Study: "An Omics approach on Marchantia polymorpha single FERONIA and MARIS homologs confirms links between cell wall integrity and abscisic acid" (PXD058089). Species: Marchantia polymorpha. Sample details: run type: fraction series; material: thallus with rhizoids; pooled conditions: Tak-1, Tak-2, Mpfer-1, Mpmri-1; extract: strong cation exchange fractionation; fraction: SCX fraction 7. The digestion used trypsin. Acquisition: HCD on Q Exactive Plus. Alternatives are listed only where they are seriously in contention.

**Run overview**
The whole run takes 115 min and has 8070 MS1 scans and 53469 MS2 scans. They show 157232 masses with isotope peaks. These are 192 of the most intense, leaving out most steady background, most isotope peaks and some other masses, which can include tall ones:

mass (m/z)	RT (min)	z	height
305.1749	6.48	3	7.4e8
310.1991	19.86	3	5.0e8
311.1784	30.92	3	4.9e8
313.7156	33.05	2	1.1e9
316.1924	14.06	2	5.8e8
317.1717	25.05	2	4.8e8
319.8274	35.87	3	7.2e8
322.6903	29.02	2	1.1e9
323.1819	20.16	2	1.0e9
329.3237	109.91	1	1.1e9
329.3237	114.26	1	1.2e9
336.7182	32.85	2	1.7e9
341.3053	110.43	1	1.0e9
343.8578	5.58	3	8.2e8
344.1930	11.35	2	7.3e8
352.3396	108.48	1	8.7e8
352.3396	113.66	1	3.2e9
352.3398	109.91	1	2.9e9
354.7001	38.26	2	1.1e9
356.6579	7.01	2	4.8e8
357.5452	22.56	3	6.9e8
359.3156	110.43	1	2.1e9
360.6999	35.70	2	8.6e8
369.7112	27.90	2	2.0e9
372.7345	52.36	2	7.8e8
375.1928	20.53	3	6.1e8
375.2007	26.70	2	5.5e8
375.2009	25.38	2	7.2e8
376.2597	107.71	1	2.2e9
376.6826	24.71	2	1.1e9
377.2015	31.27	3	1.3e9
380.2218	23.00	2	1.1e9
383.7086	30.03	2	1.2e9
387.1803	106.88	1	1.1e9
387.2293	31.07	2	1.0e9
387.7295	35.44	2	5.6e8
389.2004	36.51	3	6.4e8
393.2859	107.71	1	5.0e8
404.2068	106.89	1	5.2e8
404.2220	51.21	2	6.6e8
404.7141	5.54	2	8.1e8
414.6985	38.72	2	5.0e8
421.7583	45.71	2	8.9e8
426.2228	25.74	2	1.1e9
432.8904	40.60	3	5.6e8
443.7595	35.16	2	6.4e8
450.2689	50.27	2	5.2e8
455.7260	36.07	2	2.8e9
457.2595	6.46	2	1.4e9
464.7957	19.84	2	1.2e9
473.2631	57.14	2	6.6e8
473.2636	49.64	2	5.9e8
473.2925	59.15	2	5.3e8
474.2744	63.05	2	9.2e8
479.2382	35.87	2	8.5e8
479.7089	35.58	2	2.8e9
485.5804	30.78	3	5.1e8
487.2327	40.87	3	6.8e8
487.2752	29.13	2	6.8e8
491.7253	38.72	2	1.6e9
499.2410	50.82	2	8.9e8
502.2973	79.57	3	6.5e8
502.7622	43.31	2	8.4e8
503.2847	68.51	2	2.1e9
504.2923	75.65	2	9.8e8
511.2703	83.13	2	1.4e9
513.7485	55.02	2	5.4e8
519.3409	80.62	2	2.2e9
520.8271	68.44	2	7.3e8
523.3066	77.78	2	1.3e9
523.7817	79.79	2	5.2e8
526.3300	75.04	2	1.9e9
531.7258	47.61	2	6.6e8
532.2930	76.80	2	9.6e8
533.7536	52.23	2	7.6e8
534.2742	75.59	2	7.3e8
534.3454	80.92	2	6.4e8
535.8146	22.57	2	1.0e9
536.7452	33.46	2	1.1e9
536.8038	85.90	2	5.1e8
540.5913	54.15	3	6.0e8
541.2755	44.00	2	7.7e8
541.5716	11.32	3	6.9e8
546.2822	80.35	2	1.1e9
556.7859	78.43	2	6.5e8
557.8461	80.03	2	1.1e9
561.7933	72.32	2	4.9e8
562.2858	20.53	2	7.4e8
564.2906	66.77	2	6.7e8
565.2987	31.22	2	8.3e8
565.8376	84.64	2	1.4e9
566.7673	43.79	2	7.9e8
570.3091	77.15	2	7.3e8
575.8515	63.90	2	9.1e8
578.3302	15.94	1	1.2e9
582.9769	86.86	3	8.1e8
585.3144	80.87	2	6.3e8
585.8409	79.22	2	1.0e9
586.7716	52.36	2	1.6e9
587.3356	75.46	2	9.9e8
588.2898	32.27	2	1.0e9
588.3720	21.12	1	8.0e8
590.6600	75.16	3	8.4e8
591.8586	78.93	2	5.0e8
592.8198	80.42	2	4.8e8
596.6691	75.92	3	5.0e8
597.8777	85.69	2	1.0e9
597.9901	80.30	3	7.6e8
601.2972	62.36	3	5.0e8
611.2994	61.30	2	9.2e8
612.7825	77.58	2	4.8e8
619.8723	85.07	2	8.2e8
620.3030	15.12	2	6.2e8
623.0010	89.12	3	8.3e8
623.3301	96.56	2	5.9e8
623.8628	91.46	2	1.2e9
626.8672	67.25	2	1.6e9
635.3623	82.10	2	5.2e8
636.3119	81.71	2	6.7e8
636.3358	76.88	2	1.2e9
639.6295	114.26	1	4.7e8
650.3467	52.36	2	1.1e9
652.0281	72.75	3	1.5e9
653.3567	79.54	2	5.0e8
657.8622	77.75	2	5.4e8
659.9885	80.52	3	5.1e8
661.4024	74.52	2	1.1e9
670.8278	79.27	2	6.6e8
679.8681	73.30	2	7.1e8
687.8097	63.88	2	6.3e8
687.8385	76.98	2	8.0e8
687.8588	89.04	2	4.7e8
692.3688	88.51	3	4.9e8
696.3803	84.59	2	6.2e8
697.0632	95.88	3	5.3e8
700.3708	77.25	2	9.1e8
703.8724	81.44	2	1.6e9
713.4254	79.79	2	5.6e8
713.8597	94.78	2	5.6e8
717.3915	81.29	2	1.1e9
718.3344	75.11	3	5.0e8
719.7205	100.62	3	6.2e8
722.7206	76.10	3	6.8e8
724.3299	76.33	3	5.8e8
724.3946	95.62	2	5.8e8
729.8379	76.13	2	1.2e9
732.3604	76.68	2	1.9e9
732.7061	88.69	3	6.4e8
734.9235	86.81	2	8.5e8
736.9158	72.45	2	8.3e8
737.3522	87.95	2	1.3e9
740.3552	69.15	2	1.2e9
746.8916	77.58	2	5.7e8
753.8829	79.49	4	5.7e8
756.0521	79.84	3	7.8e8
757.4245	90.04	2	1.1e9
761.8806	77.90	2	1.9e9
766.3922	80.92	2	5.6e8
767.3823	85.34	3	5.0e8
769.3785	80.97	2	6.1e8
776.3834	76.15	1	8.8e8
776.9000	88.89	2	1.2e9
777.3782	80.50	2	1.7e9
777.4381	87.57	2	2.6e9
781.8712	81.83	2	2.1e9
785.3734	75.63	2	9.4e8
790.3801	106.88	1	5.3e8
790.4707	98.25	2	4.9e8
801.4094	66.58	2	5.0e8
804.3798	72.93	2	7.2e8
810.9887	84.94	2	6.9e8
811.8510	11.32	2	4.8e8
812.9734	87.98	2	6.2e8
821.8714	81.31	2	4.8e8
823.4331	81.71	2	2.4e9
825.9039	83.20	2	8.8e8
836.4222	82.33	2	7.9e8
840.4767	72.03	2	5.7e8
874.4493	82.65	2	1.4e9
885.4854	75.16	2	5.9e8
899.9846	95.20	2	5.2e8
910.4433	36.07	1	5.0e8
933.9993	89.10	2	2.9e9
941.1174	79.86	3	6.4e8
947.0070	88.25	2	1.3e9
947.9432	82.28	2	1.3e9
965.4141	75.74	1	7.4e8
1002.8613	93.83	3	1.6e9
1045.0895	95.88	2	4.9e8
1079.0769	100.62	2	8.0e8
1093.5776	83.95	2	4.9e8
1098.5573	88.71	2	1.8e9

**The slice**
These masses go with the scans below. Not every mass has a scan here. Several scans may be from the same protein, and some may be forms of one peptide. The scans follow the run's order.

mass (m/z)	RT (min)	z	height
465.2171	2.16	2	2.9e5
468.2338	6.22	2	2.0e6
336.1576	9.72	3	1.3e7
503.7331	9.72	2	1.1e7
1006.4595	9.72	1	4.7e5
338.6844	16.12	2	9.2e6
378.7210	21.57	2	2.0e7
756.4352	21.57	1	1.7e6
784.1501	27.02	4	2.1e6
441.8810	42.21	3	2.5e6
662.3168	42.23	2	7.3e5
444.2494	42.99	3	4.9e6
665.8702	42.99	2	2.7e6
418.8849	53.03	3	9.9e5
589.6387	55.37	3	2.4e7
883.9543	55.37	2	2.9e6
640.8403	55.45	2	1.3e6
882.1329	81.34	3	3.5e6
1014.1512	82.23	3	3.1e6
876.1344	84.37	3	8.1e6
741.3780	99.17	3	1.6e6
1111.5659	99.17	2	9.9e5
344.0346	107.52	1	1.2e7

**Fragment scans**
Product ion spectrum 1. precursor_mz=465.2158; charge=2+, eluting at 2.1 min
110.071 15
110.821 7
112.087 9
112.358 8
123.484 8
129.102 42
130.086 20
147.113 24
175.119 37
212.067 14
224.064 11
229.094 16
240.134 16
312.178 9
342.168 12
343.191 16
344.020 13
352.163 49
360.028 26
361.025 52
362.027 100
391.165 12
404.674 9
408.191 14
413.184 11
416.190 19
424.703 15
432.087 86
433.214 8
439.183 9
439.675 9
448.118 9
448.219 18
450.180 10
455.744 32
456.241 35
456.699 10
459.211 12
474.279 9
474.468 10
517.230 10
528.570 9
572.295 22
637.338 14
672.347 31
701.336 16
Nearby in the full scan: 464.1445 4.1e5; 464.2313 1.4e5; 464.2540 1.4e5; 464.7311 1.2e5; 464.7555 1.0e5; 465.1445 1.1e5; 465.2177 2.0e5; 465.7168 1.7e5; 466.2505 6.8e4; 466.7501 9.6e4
Assignments:
110.071 H immonium
112.087 R-NH3 immonium
175.119 y1
212.067 b2-NH3
229.094 b2
312.178 y2
342.168 y5-H2O^2
408.191 y6^2
433.214 precursor-CH4SO^2
456.699 precursor-NH3^2
459.211 y3
572.295 y4
637.338 y5-CH4SO
701.336 y5
Possible peptides: {"NNELM(ox)HR": "99%"}

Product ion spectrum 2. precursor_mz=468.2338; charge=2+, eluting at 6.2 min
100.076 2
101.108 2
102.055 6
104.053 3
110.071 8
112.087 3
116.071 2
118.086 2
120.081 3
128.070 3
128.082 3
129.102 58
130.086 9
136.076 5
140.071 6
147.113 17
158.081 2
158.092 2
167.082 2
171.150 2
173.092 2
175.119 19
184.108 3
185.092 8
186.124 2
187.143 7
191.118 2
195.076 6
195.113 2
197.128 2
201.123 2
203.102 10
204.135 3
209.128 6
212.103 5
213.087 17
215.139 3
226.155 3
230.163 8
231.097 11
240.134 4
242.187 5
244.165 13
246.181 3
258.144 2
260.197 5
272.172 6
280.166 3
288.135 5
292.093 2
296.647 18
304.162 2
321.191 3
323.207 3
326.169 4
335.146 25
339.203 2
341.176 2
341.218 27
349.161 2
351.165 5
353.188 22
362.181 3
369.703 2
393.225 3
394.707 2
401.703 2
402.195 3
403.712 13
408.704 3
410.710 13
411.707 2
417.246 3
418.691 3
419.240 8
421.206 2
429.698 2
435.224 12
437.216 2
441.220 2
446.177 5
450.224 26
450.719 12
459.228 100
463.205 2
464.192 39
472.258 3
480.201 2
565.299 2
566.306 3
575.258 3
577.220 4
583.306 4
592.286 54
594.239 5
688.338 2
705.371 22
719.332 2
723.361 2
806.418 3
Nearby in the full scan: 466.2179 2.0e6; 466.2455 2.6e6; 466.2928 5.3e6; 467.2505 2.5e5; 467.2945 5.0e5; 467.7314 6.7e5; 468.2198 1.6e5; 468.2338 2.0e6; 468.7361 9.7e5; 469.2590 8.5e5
Assignments:
101.108 K immonium
102.055 a1
112.087 R-NH3 immonium
158.092 y1-NH3
175.119 y1
187.143 internal TI-CO
197.128 internal TI-H2O
203.102 a2
213.087 b2-H2O
215.139 internal TI
231.097 b2
240.134 internal KE-H2O
242.187 internal IK
258.144 internal KE
288.135 y4-NH3^2
296.647 y4^2
326.169 b3-H2O
335.146 y2
353.188 y5^2
394.707 y6-H2O^2
403.712 y6^2
446.177 y3-H2O
459.228 precursor-H2O^2
464.192 y3
575.258 y4-NH3
583.306 b5-H2O
592.286 y4
688.338 y5-NH3
705.371 y5
806.418 y6
Possible peptides: {"ETIKEC(cam)R": "99%"}

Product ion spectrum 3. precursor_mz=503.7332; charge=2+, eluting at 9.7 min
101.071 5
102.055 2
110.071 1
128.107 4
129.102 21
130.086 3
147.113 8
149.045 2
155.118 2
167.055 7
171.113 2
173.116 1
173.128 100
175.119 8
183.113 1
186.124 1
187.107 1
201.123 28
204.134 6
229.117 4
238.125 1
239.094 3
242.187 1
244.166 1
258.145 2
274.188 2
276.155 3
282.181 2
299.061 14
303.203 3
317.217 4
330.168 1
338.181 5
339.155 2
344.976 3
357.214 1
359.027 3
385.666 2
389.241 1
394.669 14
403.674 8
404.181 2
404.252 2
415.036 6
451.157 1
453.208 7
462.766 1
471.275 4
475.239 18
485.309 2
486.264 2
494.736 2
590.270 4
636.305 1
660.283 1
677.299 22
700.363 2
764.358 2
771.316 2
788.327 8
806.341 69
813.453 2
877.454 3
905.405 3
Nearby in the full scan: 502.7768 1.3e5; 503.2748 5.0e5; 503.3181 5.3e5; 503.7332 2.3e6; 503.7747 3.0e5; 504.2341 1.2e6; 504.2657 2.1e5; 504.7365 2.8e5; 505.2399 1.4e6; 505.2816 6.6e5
Assignments:
102.055 E immonium
110.071 H immonium
173.128 a2
175.119 y1
183.113 b2-H2O
201.123 b2
229.117 internal VE
330.168 b3
338.181 y2
339.155 y5^2
394.669 y6-H2O^2
403.674 y6^2
453.208 y7^2
475.239 y3
590.270 y4
677.299 y5
788.327 y6-H2O
806.341 y6
905.405 y7
Possible peptides: {"TVESDHYR": "99%"}

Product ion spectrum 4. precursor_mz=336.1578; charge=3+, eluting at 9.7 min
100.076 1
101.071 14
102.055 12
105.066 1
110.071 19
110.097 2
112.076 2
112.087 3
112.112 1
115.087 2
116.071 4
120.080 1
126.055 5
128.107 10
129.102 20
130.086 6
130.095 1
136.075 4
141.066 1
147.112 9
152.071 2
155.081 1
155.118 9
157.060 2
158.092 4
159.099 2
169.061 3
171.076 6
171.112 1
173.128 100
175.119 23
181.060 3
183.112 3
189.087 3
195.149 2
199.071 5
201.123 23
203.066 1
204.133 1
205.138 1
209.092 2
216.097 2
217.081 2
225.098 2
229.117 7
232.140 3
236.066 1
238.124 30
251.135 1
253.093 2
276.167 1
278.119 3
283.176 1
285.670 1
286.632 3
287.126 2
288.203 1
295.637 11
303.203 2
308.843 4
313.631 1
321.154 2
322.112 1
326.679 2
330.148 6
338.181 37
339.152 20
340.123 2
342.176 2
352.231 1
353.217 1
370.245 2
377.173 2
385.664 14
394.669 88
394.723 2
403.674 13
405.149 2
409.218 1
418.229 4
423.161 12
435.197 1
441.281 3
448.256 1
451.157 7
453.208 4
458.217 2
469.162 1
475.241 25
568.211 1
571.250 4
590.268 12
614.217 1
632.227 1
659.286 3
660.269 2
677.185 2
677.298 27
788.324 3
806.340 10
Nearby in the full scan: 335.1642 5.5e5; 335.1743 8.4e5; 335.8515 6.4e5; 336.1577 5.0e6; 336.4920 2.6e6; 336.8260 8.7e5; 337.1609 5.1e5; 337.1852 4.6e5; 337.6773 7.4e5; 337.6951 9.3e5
The same neutral mass as scan 3, at another charge and at about the same time. The peaks in common include that scan's y2, y3, y4, y5, y5^2, y6, y6^2 and y7^2.
Assignments:
102.055 E immonium
110.071 H immonium
112.087 R-NH3 immonium
136.075 Y immonium
158.092 y1-NH3
173.128 a2
175.119 y1
183.112 b2-H2O
189.087 internal ES-CO
199.071 internal ES-H2O
201.123 b2
203.066 internal SD
217.081 internal ES
225.098 internal DH-CO
229.117 internal VE
238.124 y3^2
253.093 internal DH
286.632 y4-H2O^2
287.126 y4-NH3^2
295.637 y4^2
321.154 y2-NH3
322.112 internal SDH-H2O
330.148 y5-H2O^2
338.181 y2
339.152 y5^2
340.123 internal SDH
394.669 y6-H2O^2
403.674 y6^2
453.208 y7^2
458.217 y3-NH3
475.241 y3
590.268 y4
659.286 y5-H2O
660.269 y5-NH3
677.298 y5
788.324 y6-H2O
806.340 y6
Possible peptides: {"TVESDHYR": "99%"}

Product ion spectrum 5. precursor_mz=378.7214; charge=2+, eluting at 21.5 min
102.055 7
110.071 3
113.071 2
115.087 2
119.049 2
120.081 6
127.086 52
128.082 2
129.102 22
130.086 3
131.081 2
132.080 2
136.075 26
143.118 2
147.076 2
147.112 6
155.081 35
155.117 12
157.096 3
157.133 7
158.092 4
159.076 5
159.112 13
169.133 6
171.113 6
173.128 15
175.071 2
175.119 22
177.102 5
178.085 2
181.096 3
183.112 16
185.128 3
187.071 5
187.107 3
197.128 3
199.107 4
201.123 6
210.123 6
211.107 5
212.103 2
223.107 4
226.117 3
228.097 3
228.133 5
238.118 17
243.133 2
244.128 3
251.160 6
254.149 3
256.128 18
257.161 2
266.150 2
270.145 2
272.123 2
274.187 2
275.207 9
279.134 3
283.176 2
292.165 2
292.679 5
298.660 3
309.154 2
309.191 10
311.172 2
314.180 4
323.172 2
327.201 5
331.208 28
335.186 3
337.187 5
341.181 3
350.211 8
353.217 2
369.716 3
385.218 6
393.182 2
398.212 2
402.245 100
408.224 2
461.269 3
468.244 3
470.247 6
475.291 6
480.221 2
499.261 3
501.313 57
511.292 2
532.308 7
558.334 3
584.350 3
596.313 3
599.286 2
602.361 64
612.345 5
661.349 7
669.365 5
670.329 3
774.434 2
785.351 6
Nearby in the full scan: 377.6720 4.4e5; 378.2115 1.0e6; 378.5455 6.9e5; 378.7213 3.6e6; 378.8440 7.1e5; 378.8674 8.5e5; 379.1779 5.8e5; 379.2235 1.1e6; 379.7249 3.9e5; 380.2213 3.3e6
Assignments:
127.086 a2
129.102 internal GV-CO
143.118 internal VA-CO
155.081 b2
157.096 internal GV
158.092 y1-NH3
171.113 internal VA
173.128 internal TV-CO
175.119 y1
181.096 internal PT-H2O
183.112 internal TV-H2O
199.107 internal PT
201.123 internal TV
228.133 a3
238.118 b3-H2O
251.160 y5^2
256.128 b3
257.161 y2-NH3
274.187 y2
292.679 y6-H2O^2
314.180 y3-NH3
327.201 internal VAGV
331.208 y3
337.187 b4-H2O
350.211 y7^2
369.716 precursor-H2O^2
385.218 y4-NH3
402.245 y4
408.224 b5-H2O
501.313 y5
584.350 y6-H2O
602.361 y6
Possible peptides: {"GPTVAGVR": "99%"}

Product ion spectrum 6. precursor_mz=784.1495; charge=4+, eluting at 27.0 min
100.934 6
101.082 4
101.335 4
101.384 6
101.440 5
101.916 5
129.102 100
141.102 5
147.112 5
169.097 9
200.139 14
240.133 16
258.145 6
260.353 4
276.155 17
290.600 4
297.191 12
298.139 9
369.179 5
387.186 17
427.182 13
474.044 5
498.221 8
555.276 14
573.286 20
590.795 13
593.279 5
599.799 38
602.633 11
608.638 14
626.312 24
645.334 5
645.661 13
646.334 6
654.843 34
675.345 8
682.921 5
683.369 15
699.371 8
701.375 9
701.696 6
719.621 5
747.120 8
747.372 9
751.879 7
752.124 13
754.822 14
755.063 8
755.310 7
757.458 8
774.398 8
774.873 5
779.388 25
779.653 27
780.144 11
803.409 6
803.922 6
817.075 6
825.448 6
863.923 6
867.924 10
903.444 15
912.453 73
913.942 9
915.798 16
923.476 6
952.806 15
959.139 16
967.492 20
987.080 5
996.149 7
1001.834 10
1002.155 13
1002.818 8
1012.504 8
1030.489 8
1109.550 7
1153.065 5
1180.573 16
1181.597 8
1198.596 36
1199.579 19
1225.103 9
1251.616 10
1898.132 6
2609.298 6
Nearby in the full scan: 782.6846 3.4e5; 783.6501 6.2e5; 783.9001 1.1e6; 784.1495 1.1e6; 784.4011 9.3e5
Assignments:
129.102 y1-H2O
141.102 internal PA-CO
147.112 y1
169.097 internal PA
200.139 internal AK
240.133 b2-H2O
258.145 b2
276.155 y2
297.191 internal PAK
298.139 internal EPA
369.179 b3-H2O
387.186 b3
427.182 internal EEPA
498.221 internal PAEEA
555.276 b5
573.286 y5
590.795 b11^2
599.799 y11^2
602.633 b17^3
608.638 y17^3
626.312 internal PAEEAK
645.334 b18^3
646.334 b12-NH3^2
654.843 b12^2
683.369 b6
699.371 y13^2
701.375 y6
779.388 precursor-NH3^4
803.409 b15^2
817.075 y23^3
863.923 y16^2
867.924 b16^2
903.444 b17^2
912.453 y17^2
915.798 y26^3
952.806 b27^3
967.492 b18^2
1001.834 y28^3
1012.504 y9-H2O
1030.489 y9
1109.550 b10
1180.573 b11
1198.596 y11
1225.103 y23^2
Possible peptides: {"KEEPAKPAEEAKPAEEAKPAEEAKPAEEK with an M+2 precursor": "99%"}

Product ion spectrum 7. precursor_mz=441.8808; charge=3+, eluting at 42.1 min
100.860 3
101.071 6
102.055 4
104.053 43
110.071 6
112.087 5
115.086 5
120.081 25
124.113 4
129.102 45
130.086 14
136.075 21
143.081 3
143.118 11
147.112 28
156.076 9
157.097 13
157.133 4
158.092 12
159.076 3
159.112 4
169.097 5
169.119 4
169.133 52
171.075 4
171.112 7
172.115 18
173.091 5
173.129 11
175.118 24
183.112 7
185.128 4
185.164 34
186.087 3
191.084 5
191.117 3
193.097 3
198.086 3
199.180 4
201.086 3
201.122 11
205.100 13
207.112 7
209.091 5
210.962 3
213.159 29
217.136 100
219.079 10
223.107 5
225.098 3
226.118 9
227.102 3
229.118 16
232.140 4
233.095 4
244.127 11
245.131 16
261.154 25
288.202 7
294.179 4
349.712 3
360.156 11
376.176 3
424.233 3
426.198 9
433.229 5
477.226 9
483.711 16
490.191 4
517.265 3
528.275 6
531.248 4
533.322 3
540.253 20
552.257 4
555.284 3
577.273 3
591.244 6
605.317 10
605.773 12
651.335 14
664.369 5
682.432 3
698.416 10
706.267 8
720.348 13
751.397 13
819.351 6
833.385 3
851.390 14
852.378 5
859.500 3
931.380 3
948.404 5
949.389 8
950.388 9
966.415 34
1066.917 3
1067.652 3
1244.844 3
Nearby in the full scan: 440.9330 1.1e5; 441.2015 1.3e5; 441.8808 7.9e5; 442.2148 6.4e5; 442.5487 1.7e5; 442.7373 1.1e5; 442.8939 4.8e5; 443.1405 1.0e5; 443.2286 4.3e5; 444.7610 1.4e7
Assignments:
104.053 M immonium
129.102 y1-H2O
130.086 y1-NH3
147.112 y1
217.136 a2
244.127 y2-NH3
245.131 b2
261.154 y2
360.156 internal MID
426.198 y7^2
477.226 y4
483.711 y8^2
490.191 internal DMDK
531.248 y9-H2O^2
540.253 y9^2
605.317 y5
605.773 y10^2
720.348 y6
833.385 y7-H2O
851.390 y7
948.404 y8-H2O
949.389 y8-NH3
950.388 y8-NH3 iso1
966.415 y8
Possible peptides: {"IMIDMDKTDNK": "99%"}

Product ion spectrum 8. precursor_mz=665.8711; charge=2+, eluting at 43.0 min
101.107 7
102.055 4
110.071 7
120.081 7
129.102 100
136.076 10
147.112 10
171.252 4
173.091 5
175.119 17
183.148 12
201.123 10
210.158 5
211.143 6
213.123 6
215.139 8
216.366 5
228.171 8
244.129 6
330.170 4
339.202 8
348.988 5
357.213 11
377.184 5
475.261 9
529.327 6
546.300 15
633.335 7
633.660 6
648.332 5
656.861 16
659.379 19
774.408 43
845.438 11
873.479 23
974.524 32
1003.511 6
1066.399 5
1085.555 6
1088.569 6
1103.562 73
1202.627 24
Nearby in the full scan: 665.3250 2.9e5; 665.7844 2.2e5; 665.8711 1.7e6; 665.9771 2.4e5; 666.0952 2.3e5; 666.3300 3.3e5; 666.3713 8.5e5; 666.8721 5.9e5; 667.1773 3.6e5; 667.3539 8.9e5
Assignments:
101.107 a1
102.055 E immonium
175.119 y1
201.123 internal TV
210.158 b2-H2O
211.143 b2-NH3
228.171 b2
339.202 b3-H2O
357.213 b3
475.261 y4
546.300 y5
656.861 precursor-H2O^2
659.379 y6
774.408 y7
873.479 y8
974.524 y9
1085.555 y10-H2O
1103.562 y10
1202.627 y11
Possible peptides: {"KVETVDIASNVR": "99%"}

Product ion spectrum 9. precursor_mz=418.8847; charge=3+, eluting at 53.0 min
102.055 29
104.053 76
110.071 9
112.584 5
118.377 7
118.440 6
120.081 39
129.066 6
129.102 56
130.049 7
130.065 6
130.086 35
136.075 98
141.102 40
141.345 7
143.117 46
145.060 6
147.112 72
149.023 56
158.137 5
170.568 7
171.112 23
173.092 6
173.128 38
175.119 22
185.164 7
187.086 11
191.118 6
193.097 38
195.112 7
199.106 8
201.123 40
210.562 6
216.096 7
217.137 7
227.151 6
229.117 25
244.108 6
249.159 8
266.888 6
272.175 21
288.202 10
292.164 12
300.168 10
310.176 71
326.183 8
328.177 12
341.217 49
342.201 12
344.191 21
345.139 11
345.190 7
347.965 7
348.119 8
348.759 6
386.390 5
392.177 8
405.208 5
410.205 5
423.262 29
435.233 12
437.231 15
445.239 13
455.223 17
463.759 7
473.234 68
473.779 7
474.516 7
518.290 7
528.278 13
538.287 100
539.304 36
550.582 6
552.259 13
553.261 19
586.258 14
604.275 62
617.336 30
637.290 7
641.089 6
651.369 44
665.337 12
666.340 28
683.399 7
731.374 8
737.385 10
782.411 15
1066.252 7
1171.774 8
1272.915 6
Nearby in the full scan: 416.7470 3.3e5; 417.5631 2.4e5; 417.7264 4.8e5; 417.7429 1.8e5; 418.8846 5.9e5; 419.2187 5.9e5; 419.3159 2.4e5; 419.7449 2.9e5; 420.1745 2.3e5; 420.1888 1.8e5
Assignments:
102.055 E immonium
104.053 M immonium
129.066 internal GA
129.102 y1-H2O
130.086 y1-NH3
136.075 Y immonium
145.060 internal SG
147.112 y1
199.106 b2-NH3
201.123 internal ID-CO
216.096 internal SGA
229.117 internal ID
292.164 y2-H2O
310.176 y2
342.201 internal IDL
344.191 b4
345.139 internal SGAE
392.177 internal DLY
423.262 y3
445.239 a5
455.223 b5-H2O
473.234 b5
538.287 y4
586.258 b6-H2O
604.275 b6
651.369 y5
782.411 y6
Possible peptides: {"KSGAEMIDLYK": "99%"}

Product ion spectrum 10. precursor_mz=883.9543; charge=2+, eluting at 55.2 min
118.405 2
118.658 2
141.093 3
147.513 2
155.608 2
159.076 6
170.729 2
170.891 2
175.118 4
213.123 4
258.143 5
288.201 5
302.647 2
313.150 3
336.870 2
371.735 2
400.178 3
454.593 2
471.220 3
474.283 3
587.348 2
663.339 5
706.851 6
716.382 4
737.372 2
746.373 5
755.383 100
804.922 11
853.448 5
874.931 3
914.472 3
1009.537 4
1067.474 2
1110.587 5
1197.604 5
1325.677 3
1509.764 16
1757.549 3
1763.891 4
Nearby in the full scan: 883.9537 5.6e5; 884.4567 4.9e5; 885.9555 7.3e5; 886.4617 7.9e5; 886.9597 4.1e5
Assignments:
159.076 b2
175.118 y1
258.143 b3
288.201 y2
313.150 internal PSGA
400.178 internal PSGAS
587.348 y5
663.339 y13^2
706.851 y14^2
716.382 y6
746.373 y15-H2O^2
755.383 y15^2
804.922 y16^2
853.448 y7
1009.537 y9
1110.587 y10
1197.604 y11
1325.677 y13
1509.764 y15
Possible peptides: {"SAVPSGASTGVHEAVELR": "99%"}

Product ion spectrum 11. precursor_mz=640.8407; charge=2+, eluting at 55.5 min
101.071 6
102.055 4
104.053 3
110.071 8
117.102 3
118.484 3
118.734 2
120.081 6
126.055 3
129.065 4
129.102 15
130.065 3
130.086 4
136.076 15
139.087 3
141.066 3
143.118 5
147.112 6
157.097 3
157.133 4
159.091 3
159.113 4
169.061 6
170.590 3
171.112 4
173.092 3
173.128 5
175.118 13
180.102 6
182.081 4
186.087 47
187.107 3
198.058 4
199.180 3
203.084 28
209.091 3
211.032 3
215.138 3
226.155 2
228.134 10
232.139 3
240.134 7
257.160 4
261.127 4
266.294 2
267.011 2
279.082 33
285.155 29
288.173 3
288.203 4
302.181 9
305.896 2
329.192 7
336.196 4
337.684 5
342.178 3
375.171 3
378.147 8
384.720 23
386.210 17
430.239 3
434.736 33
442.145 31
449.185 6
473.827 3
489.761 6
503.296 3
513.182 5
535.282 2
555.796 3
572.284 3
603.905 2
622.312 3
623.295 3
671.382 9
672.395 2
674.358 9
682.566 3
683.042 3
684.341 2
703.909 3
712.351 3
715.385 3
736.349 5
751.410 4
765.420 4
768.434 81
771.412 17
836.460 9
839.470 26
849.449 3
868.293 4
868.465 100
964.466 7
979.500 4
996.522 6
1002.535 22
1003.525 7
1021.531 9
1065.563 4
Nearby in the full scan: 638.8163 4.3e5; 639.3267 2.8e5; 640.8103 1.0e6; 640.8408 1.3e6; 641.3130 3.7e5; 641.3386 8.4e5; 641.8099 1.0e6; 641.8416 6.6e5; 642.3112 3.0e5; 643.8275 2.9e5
Assignments:
101.071 Q immonium
120.081 F immonium
169.061 b2-NH3
175.118 y1
186.087 b2
232.139 y2
257.160 a3
285.155 b3
329.192 y3
337.684 y6^2
342.178 internal NVQ
386.210 y7^2
430.239 y4
434.736 y8^2
489.761 y9-H2O^2
674.358 y6
771.412 y7
868.465 y8
979.500 y9-NH3
996.522 y9
Possible peptides: {"ANVQPPPFTPGR": "99%"}

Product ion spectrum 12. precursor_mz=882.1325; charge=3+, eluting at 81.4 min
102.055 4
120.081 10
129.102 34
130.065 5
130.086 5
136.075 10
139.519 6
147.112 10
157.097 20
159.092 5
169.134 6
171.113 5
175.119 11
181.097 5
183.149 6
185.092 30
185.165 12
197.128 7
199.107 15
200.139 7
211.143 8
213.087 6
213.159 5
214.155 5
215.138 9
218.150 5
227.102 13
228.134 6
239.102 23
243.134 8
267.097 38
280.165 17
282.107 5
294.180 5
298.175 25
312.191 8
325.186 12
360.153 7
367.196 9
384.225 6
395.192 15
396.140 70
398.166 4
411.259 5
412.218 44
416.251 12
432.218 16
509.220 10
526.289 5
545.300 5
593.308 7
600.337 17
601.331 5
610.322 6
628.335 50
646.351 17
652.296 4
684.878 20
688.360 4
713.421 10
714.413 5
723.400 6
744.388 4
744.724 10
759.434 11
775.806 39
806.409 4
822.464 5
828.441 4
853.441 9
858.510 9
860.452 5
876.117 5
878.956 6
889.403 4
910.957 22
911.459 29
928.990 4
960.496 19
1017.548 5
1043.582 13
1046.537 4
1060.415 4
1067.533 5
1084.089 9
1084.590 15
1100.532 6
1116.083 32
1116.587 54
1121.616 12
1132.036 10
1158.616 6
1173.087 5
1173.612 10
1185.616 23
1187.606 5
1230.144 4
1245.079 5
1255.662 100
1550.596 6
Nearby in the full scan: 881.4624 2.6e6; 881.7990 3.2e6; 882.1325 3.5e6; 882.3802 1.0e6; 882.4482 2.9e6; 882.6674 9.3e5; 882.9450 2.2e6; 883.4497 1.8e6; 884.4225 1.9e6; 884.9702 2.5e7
Assignments:
129.102 y1-H2O
130.086 y1-NH3
136.075 Y immonium
147.112 y1
157.097 a2
185.092 b2
200.139 y2-H2O
218.150 y2
280.165 b3-H2O
294.180 internal PTL-H2O
298.175 b3
312.191 internal PTL
325.186 internal PLN
384.225 a4
395.192 b4-NH3
411.259 internal PTLV
412.218 b4
416.251 y4
526.289 internal PTLVN(deam)
593.308 y11^2
600.337 y6
610.322 b6
713.421 y7
723.400 b7
822.464 b8
828.441 y8
853.441 y16^2
878.956 y17-CH4SO^2
910.957 y17^2
911.459 y17^2 iso1
960.496 y18^2
1084.089 y21-CH4SO^2
1084.590 y21-CH4SO^2 iso1
1116.083 y21^2
1116.587 y21^2 iso1
1121.616 y11-CH4SO
1173.087 y22^2
1185.616 y11
Possible peptides: {"SPLNPTLVN(deam)GYTAKPLM(ox)DLPSPTAK with an M+2 precursor": "90%"}

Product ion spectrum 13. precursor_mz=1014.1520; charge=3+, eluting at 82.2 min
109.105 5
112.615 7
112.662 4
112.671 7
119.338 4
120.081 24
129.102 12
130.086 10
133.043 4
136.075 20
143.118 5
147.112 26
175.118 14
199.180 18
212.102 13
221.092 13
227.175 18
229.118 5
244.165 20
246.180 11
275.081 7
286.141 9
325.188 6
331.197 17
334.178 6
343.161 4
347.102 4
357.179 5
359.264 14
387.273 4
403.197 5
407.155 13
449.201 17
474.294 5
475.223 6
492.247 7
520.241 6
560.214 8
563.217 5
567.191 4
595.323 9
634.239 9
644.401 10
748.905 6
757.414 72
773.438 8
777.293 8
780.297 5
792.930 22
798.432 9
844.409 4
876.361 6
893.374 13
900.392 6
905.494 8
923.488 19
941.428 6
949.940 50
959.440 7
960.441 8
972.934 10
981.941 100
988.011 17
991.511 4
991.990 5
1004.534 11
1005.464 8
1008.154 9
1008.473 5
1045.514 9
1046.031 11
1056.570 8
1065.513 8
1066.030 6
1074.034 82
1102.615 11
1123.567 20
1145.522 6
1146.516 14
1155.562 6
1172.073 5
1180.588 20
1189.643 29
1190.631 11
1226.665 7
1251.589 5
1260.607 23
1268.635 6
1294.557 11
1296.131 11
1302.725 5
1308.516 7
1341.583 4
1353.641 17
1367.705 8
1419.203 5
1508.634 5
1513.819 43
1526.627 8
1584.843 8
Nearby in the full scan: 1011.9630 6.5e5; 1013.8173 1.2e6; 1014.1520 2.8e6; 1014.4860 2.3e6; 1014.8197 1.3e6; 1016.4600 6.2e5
Assignments:
120.081 F immonium
129.102 y1-H2O
130.086 y1-NH3
133.043 C(cam) immonium
136.075 Y immonium
147.112 y1
212.102 internal PN
221.092 b2
229.118 internal ID
246.180 y2
275.081 internal C(cam)N
286.141 internal GID
325.188 internal PNI
334.178 b3
347.102 internal DAC(cam)
357.179 internal GIDA
359.264 y3
449.201 b4
474.294 y4
492.247 a5
520.241 b5
595.323 y11^2
644.401 y6
748.905 y14-NH3^2
757.414 y14^2
773.438 y7
777.293 b7-NH3
792.930 y15^2
876.361 b8-NH3
893.374 b8
923.488 y18^2
988.011 y19^2
1008.154 precursor-NH3^3
1045.514 y20^2
1065.513 y21-NH3^2
1074.034 y21^2
1102.615 y10
1123.567 y22^2
1172.073 y23-NH3^2
1180.588 y23^2
1189.643 y11
1251.589 y24-H2O^2
1260.607 y24^2
1296.131 y25^2
1302.725 y12
1308.516 b13
1353.641 y26^2
1508.634 b15-H2O
1513.819 y14
1526.627 b15
1584.843 y15
Possible peptides: {"YGIDAC(cam)NVGDEGGFAPNISSNKEGLDLVK with an M+1 precursor": "99%"}

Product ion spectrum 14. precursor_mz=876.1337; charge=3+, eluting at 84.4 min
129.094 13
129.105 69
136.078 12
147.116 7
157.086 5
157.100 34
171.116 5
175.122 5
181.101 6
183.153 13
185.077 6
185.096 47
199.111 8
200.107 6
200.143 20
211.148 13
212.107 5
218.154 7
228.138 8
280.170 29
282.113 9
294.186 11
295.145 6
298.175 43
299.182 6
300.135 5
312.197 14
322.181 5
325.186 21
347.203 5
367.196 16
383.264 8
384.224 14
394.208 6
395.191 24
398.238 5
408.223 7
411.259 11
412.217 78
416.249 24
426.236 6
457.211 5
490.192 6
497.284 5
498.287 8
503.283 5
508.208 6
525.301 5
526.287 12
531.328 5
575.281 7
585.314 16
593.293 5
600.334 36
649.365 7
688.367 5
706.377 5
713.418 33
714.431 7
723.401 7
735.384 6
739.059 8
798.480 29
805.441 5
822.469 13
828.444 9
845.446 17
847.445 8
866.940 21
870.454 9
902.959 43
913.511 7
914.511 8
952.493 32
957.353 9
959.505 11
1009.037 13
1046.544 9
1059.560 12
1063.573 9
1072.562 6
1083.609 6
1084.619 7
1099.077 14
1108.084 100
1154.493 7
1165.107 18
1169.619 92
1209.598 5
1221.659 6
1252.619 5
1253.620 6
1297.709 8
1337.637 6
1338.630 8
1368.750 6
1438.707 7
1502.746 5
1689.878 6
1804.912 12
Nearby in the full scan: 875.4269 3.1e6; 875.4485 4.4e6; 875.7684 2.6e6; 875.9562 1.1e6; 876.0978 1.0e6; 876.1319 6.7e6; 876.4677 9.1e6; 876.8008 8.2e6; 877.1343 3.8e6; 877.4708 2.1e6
Assignments:
298.175 b3
325.186 internal PLN
384.224 a4
394.208 b4-H2O
395.191 b4-NH3
398.238 y4-H2O
411.259 internal PTLV
412.217 b4
416.249 y4
426.236 internal LNPT
457.211 internal PLMD
503.283 y5
526.287 internal PTLVN(deam)
585.314 y11^2
593.293 b6-NH3
600.334 y6
649.365 y12^2
706.377 b7-NH3
713.418 y7
723.401 b7
805.441 b8-NH3
822.469 b8
828.444 y8
845.446 y16^2
870.454 precursor-NH3^3
902.959 y17^2
952.493 y18^2
1009.037 y19^2
1059.560 y20^2
1072.562 y10
1099.077 y21-H2O^2
1108.084 y21^2
1165.107 y22^2
1169.619 y11
1221.659 y23^2
1297.709 y12
1368.750 y13
1689.878 y16
1804.912 y17
Possible peptides: {"SPLNPTLVN(deam)GYTAKPLMDLPSPTAK": "99%"}

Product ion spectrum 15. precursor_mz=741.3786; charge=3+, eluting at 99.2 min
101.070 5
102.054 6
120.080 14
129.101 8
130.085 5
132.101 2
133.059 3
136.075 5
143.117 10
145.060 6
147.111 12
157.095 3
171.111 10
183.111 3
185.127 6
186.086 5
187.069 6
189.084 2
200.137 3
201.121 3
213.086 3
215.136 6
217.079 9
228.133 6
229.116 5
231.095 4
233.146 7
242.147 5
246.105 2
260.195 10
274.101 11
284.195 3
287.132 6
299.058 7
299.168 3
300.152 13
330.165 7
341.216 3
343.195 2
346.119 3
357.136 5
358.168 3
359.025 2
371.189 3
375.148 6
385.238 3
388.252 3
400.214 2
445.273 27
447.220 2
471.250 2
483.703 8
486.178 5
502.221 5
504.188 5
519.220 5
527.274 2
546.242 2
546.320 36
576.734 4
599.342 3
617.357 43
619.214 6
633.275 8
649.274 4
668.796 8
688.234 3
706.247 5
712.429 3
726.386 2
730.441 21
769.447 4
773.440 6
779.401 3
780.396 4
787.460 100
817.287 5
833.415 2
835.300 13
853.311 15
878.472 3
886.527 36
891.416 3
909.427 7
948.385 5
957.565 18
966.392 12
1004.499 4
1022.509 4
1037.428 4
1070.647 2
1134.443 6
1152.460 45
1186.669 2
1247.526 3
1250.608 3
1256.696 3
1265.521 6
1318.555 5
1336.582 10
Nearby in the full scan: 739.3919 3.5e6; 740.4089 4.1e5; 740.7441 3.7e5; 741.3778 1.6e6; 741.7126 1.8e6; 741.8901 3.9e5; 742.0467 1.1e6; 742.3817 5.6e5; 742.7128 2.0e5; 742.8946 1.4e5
Assignments:
101.070 Q immonium
102.054 E immonium
120.080 F immonium
129.101 y1-H2O
130.085 y1-NH3
143.117 internal AV-CO
145.060 b2
147.111 y1
157.095 internal VG
171.111 internal AV
185.127 internal IA
186.086 internal GQ
187.069 internal GE
201.121 internal DL-CO
213.086 internal ET-H2O
228.133 internal AVG
229.116 internal DL
231.095 internal ET
242.147 internal QI
246.105 a3
260.195 y2
274.101 b3
284.195 internal LAV
287.132 internal TGQ
299.168 internal GQI
300.152 internal IAD
341.216 internal LAVG
343.195 internal GLAT
346.119 internal TED
357.136 b4-H2O
358.168 internal ATGQ
371.189 internal ADLA
375.148 b4
388.252 y3
400.214 internal TGQI
445.273 y4
447.220 internal FIAD
486.178 b5-H2O
504.188 b5
546.320 y5
599.342 y6-H2O
617.357 y6
619.214 b6
688.234 b7-H2O
706.247 b7
712.429 y7-H2O
730.441 y7
769.447 y8-H2O
787.460 y8
835.300 b8-H2O
853.311 b8
886.527 y9
948.385 b9-H2O
957.565 y10
966.392 b9
1037.428 b10
1070.647 y11
1134.443 b11-H2O
1152.460 b11
1247.526 b12-H2O
1336.582 b13
Possible peptides: {"SGETEDSFIADLAVGLATGQIK": "99%"}

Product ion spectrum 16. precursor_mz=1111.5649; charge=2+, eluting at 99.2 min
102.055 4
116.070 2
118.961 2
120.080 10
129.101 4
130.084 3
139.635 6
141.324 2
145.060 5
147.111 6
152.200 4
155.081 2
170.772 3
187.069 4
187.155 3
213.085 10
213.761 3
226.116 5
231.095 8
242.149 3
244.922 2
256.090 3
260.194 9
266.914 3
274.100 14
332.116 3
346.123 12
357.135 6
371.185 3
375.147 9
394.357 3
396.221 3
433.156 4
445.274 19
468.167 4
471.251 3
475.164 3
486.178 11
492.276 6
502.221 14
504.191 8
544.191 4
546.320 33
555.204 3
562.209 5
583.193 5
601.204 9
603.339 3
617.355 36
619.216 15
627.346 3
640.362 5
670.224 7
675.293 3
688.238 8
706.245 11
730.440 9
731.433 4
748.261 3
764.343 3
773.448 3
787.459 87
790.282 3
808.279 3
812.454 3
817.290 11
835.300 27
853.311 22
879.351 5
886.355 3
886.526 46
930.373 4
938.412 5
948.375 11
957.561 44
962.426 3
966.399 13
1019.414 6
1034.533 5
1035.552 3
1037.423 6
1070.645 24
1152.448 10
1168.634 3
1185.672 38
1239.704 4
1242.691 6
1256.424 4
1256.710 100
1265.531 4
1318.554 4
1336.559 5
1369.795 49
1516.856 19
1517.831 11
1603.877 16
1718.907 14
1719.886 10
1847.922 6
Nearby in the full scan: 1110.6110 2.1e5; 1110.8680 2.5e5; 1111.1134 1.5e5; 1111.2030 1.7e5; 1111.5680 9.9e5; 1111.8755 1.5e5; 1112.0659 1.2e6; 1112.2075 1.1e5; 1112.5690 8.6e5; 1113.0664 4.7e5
The same neutral mass as scan 15, at another charge and at about the same time. Recurring here: scan 15's y4, y5, y6, y7, y8, y9, y10 and y11.
Assignments:
102.055 E immonium
120.080 F immonium
129.101 y1-H2O
130.084 y1-NH3
145.060 b2
147.111 y1
187.069 internal GE
213.085 internal ET-H2O
231.095 internal ET
242.149 internal QI
256.090 b3-H2O
260.194 y2
274.100 b3
346.123 internal TED
357.135 b4-H2O
371.185 internal ADLA
375.147 b4
445.274 y4
475.164 internal ETED
486.178 b5-H2O
504.191 b5
546.320 y5
601.204 b6-H2O
617.355 y6
619.216 b6
688.238 b7-H2O
706.245 b7
730.440 y7
787.459 y8
835.300 b8-H2O
853.311 b8
886.526 y9
948.375 b9-H2O
957.561 y10
966.399 b9
1019.414 b10-H2O
1037.423 b10
1070.645 y11
1152.448 b11
1168.634 y12-NH3
1185.672 y12
1256.710 y13
1265.531 b12
1318.554 b13-H2O
1369.795 y14
1516.856 y15
1603.877 y16
1718.907 y17
Possible peptides: {"SGETEDSFIADLAVGLATGQIK": "99%"}

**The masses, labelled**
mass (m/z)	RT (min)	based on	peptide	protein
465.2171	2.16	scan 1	NNELM(ox)HR	Tyrosinase copper-binding domain-containing protein (A0A176W193)
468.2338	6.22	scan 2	ETIKEC(cam)R	Tyrosinase copper-binding domain-containing protein (A0A176W193)
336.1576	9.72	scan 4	TVESDHYR	Uncharacterized protein (A0A176WK84)
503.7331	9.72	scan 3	TVESDHYR	Uncharacterized protein (A0A176WK84)
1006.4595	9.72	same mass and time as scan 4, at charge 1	TVESDHYR	Uncharacterized protein (A0A176WK84)
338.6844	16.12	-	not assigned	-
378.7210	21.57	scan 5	GPTVAGVR	Uncharacterized protein (A0A176WK84)
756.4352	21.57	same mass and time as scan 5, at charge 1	GPTVAGVR	Uncharacterized protein (A0A176WK84)
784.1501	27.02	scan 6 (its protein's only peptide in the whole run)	KEEPAKPAEEAKPAEEAKPAEEAKPAEEK with an M+2 precursor	HMA domain-containing protein (A0A176W9P5) (rests on one peptide)
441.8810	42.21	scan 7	IMIDMDKTDNK	phosphopyruvate hydratase (A0AAF6BVR8)
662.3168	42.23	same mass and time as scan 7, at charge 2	IMIDMDKTDNK	phosphopyruvate hydratase (A0AAF6BVR8)
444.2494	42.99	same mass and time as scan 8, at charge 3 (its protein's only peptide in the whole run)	KVETVDIASNVR	Phosphatidylinositol transfer protein N-terminal domain-containing protein (A0A176WPZ6) (rests on one peptide)
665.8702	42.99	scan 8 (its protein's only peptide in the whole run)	KVETVDIASNVR	Phosphatidylinositol transfer protein N-terminal domain-containing protein (A0A176WPZ6) (rests on one peptide)
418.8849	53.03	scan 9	KSGAEMIDLYK	phosphopyruvate hydratase (A0AAF6BVR8)
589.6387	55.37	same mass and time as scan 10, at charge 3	SAVPSGASTGVHEAVELR	phosphopyruvate hydratase (A0AAF6BVR8)
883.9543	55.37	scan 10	SAVPSGASTGVHEAVELR	phosphopyruvate hydratase (A0AAF6BVR8)
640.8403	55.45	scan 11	ANVQPPPFTPGR	Uncharacterized protein (A0A176WK84)
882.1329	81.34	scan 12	SPLNPTLVN(deam)GYTAKPLM(ox)DLPSPTAK with an M+2 precursor	Uncharacterized protein (A0A176WK84)
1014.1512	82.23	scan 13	YGIDAC(cam)NVGDEGGFAPNISSNKEGLDLVK with an M+1 precursor	phosphopyruvate hydratase (A0AAF6BVR8)
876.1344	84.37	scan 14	SPLNPTLVN(deam)GYTAKPLMDLPSPTAK	Uncharacterized protein (A0A176WK84)
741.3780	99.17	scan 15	SGETEDSFIADLAVGLATGQIK	phosphopyruvate hydratase (A0AAF6BVR8)
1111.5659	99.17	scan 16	SGETEDSFIADLAVGLATGQIK	phosphopyruvate hydratase (A0AAF6BVR8)
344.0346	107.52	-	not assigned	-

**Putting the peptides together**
- Scans 1 and 2: 2 peptides of Tyrosinase copper-binding domain-containing protein (AXG93_1663s1040, A0A176W193). These scans cover residues 57-63 and 286-292 of its 435 residues.
- Scans 3, 4, 5, 11, 12 and 14: 4 peptides of Uncharacterized protein (AXG93_2139s1300, A0A176WK84). These scans cover residues 71-78, 271-295, 321-332 and 367-374 of its 547 residues.
- Scans 7, 9, 10, 13, 15 and 16: 5 peptides of phosphopyruvate hydratase (Mp_7g03450, A0AAF6BVR8). These scans cover residues 77-94, 135-145, 242-270, 315-325 and 417-438 of its 493 residues.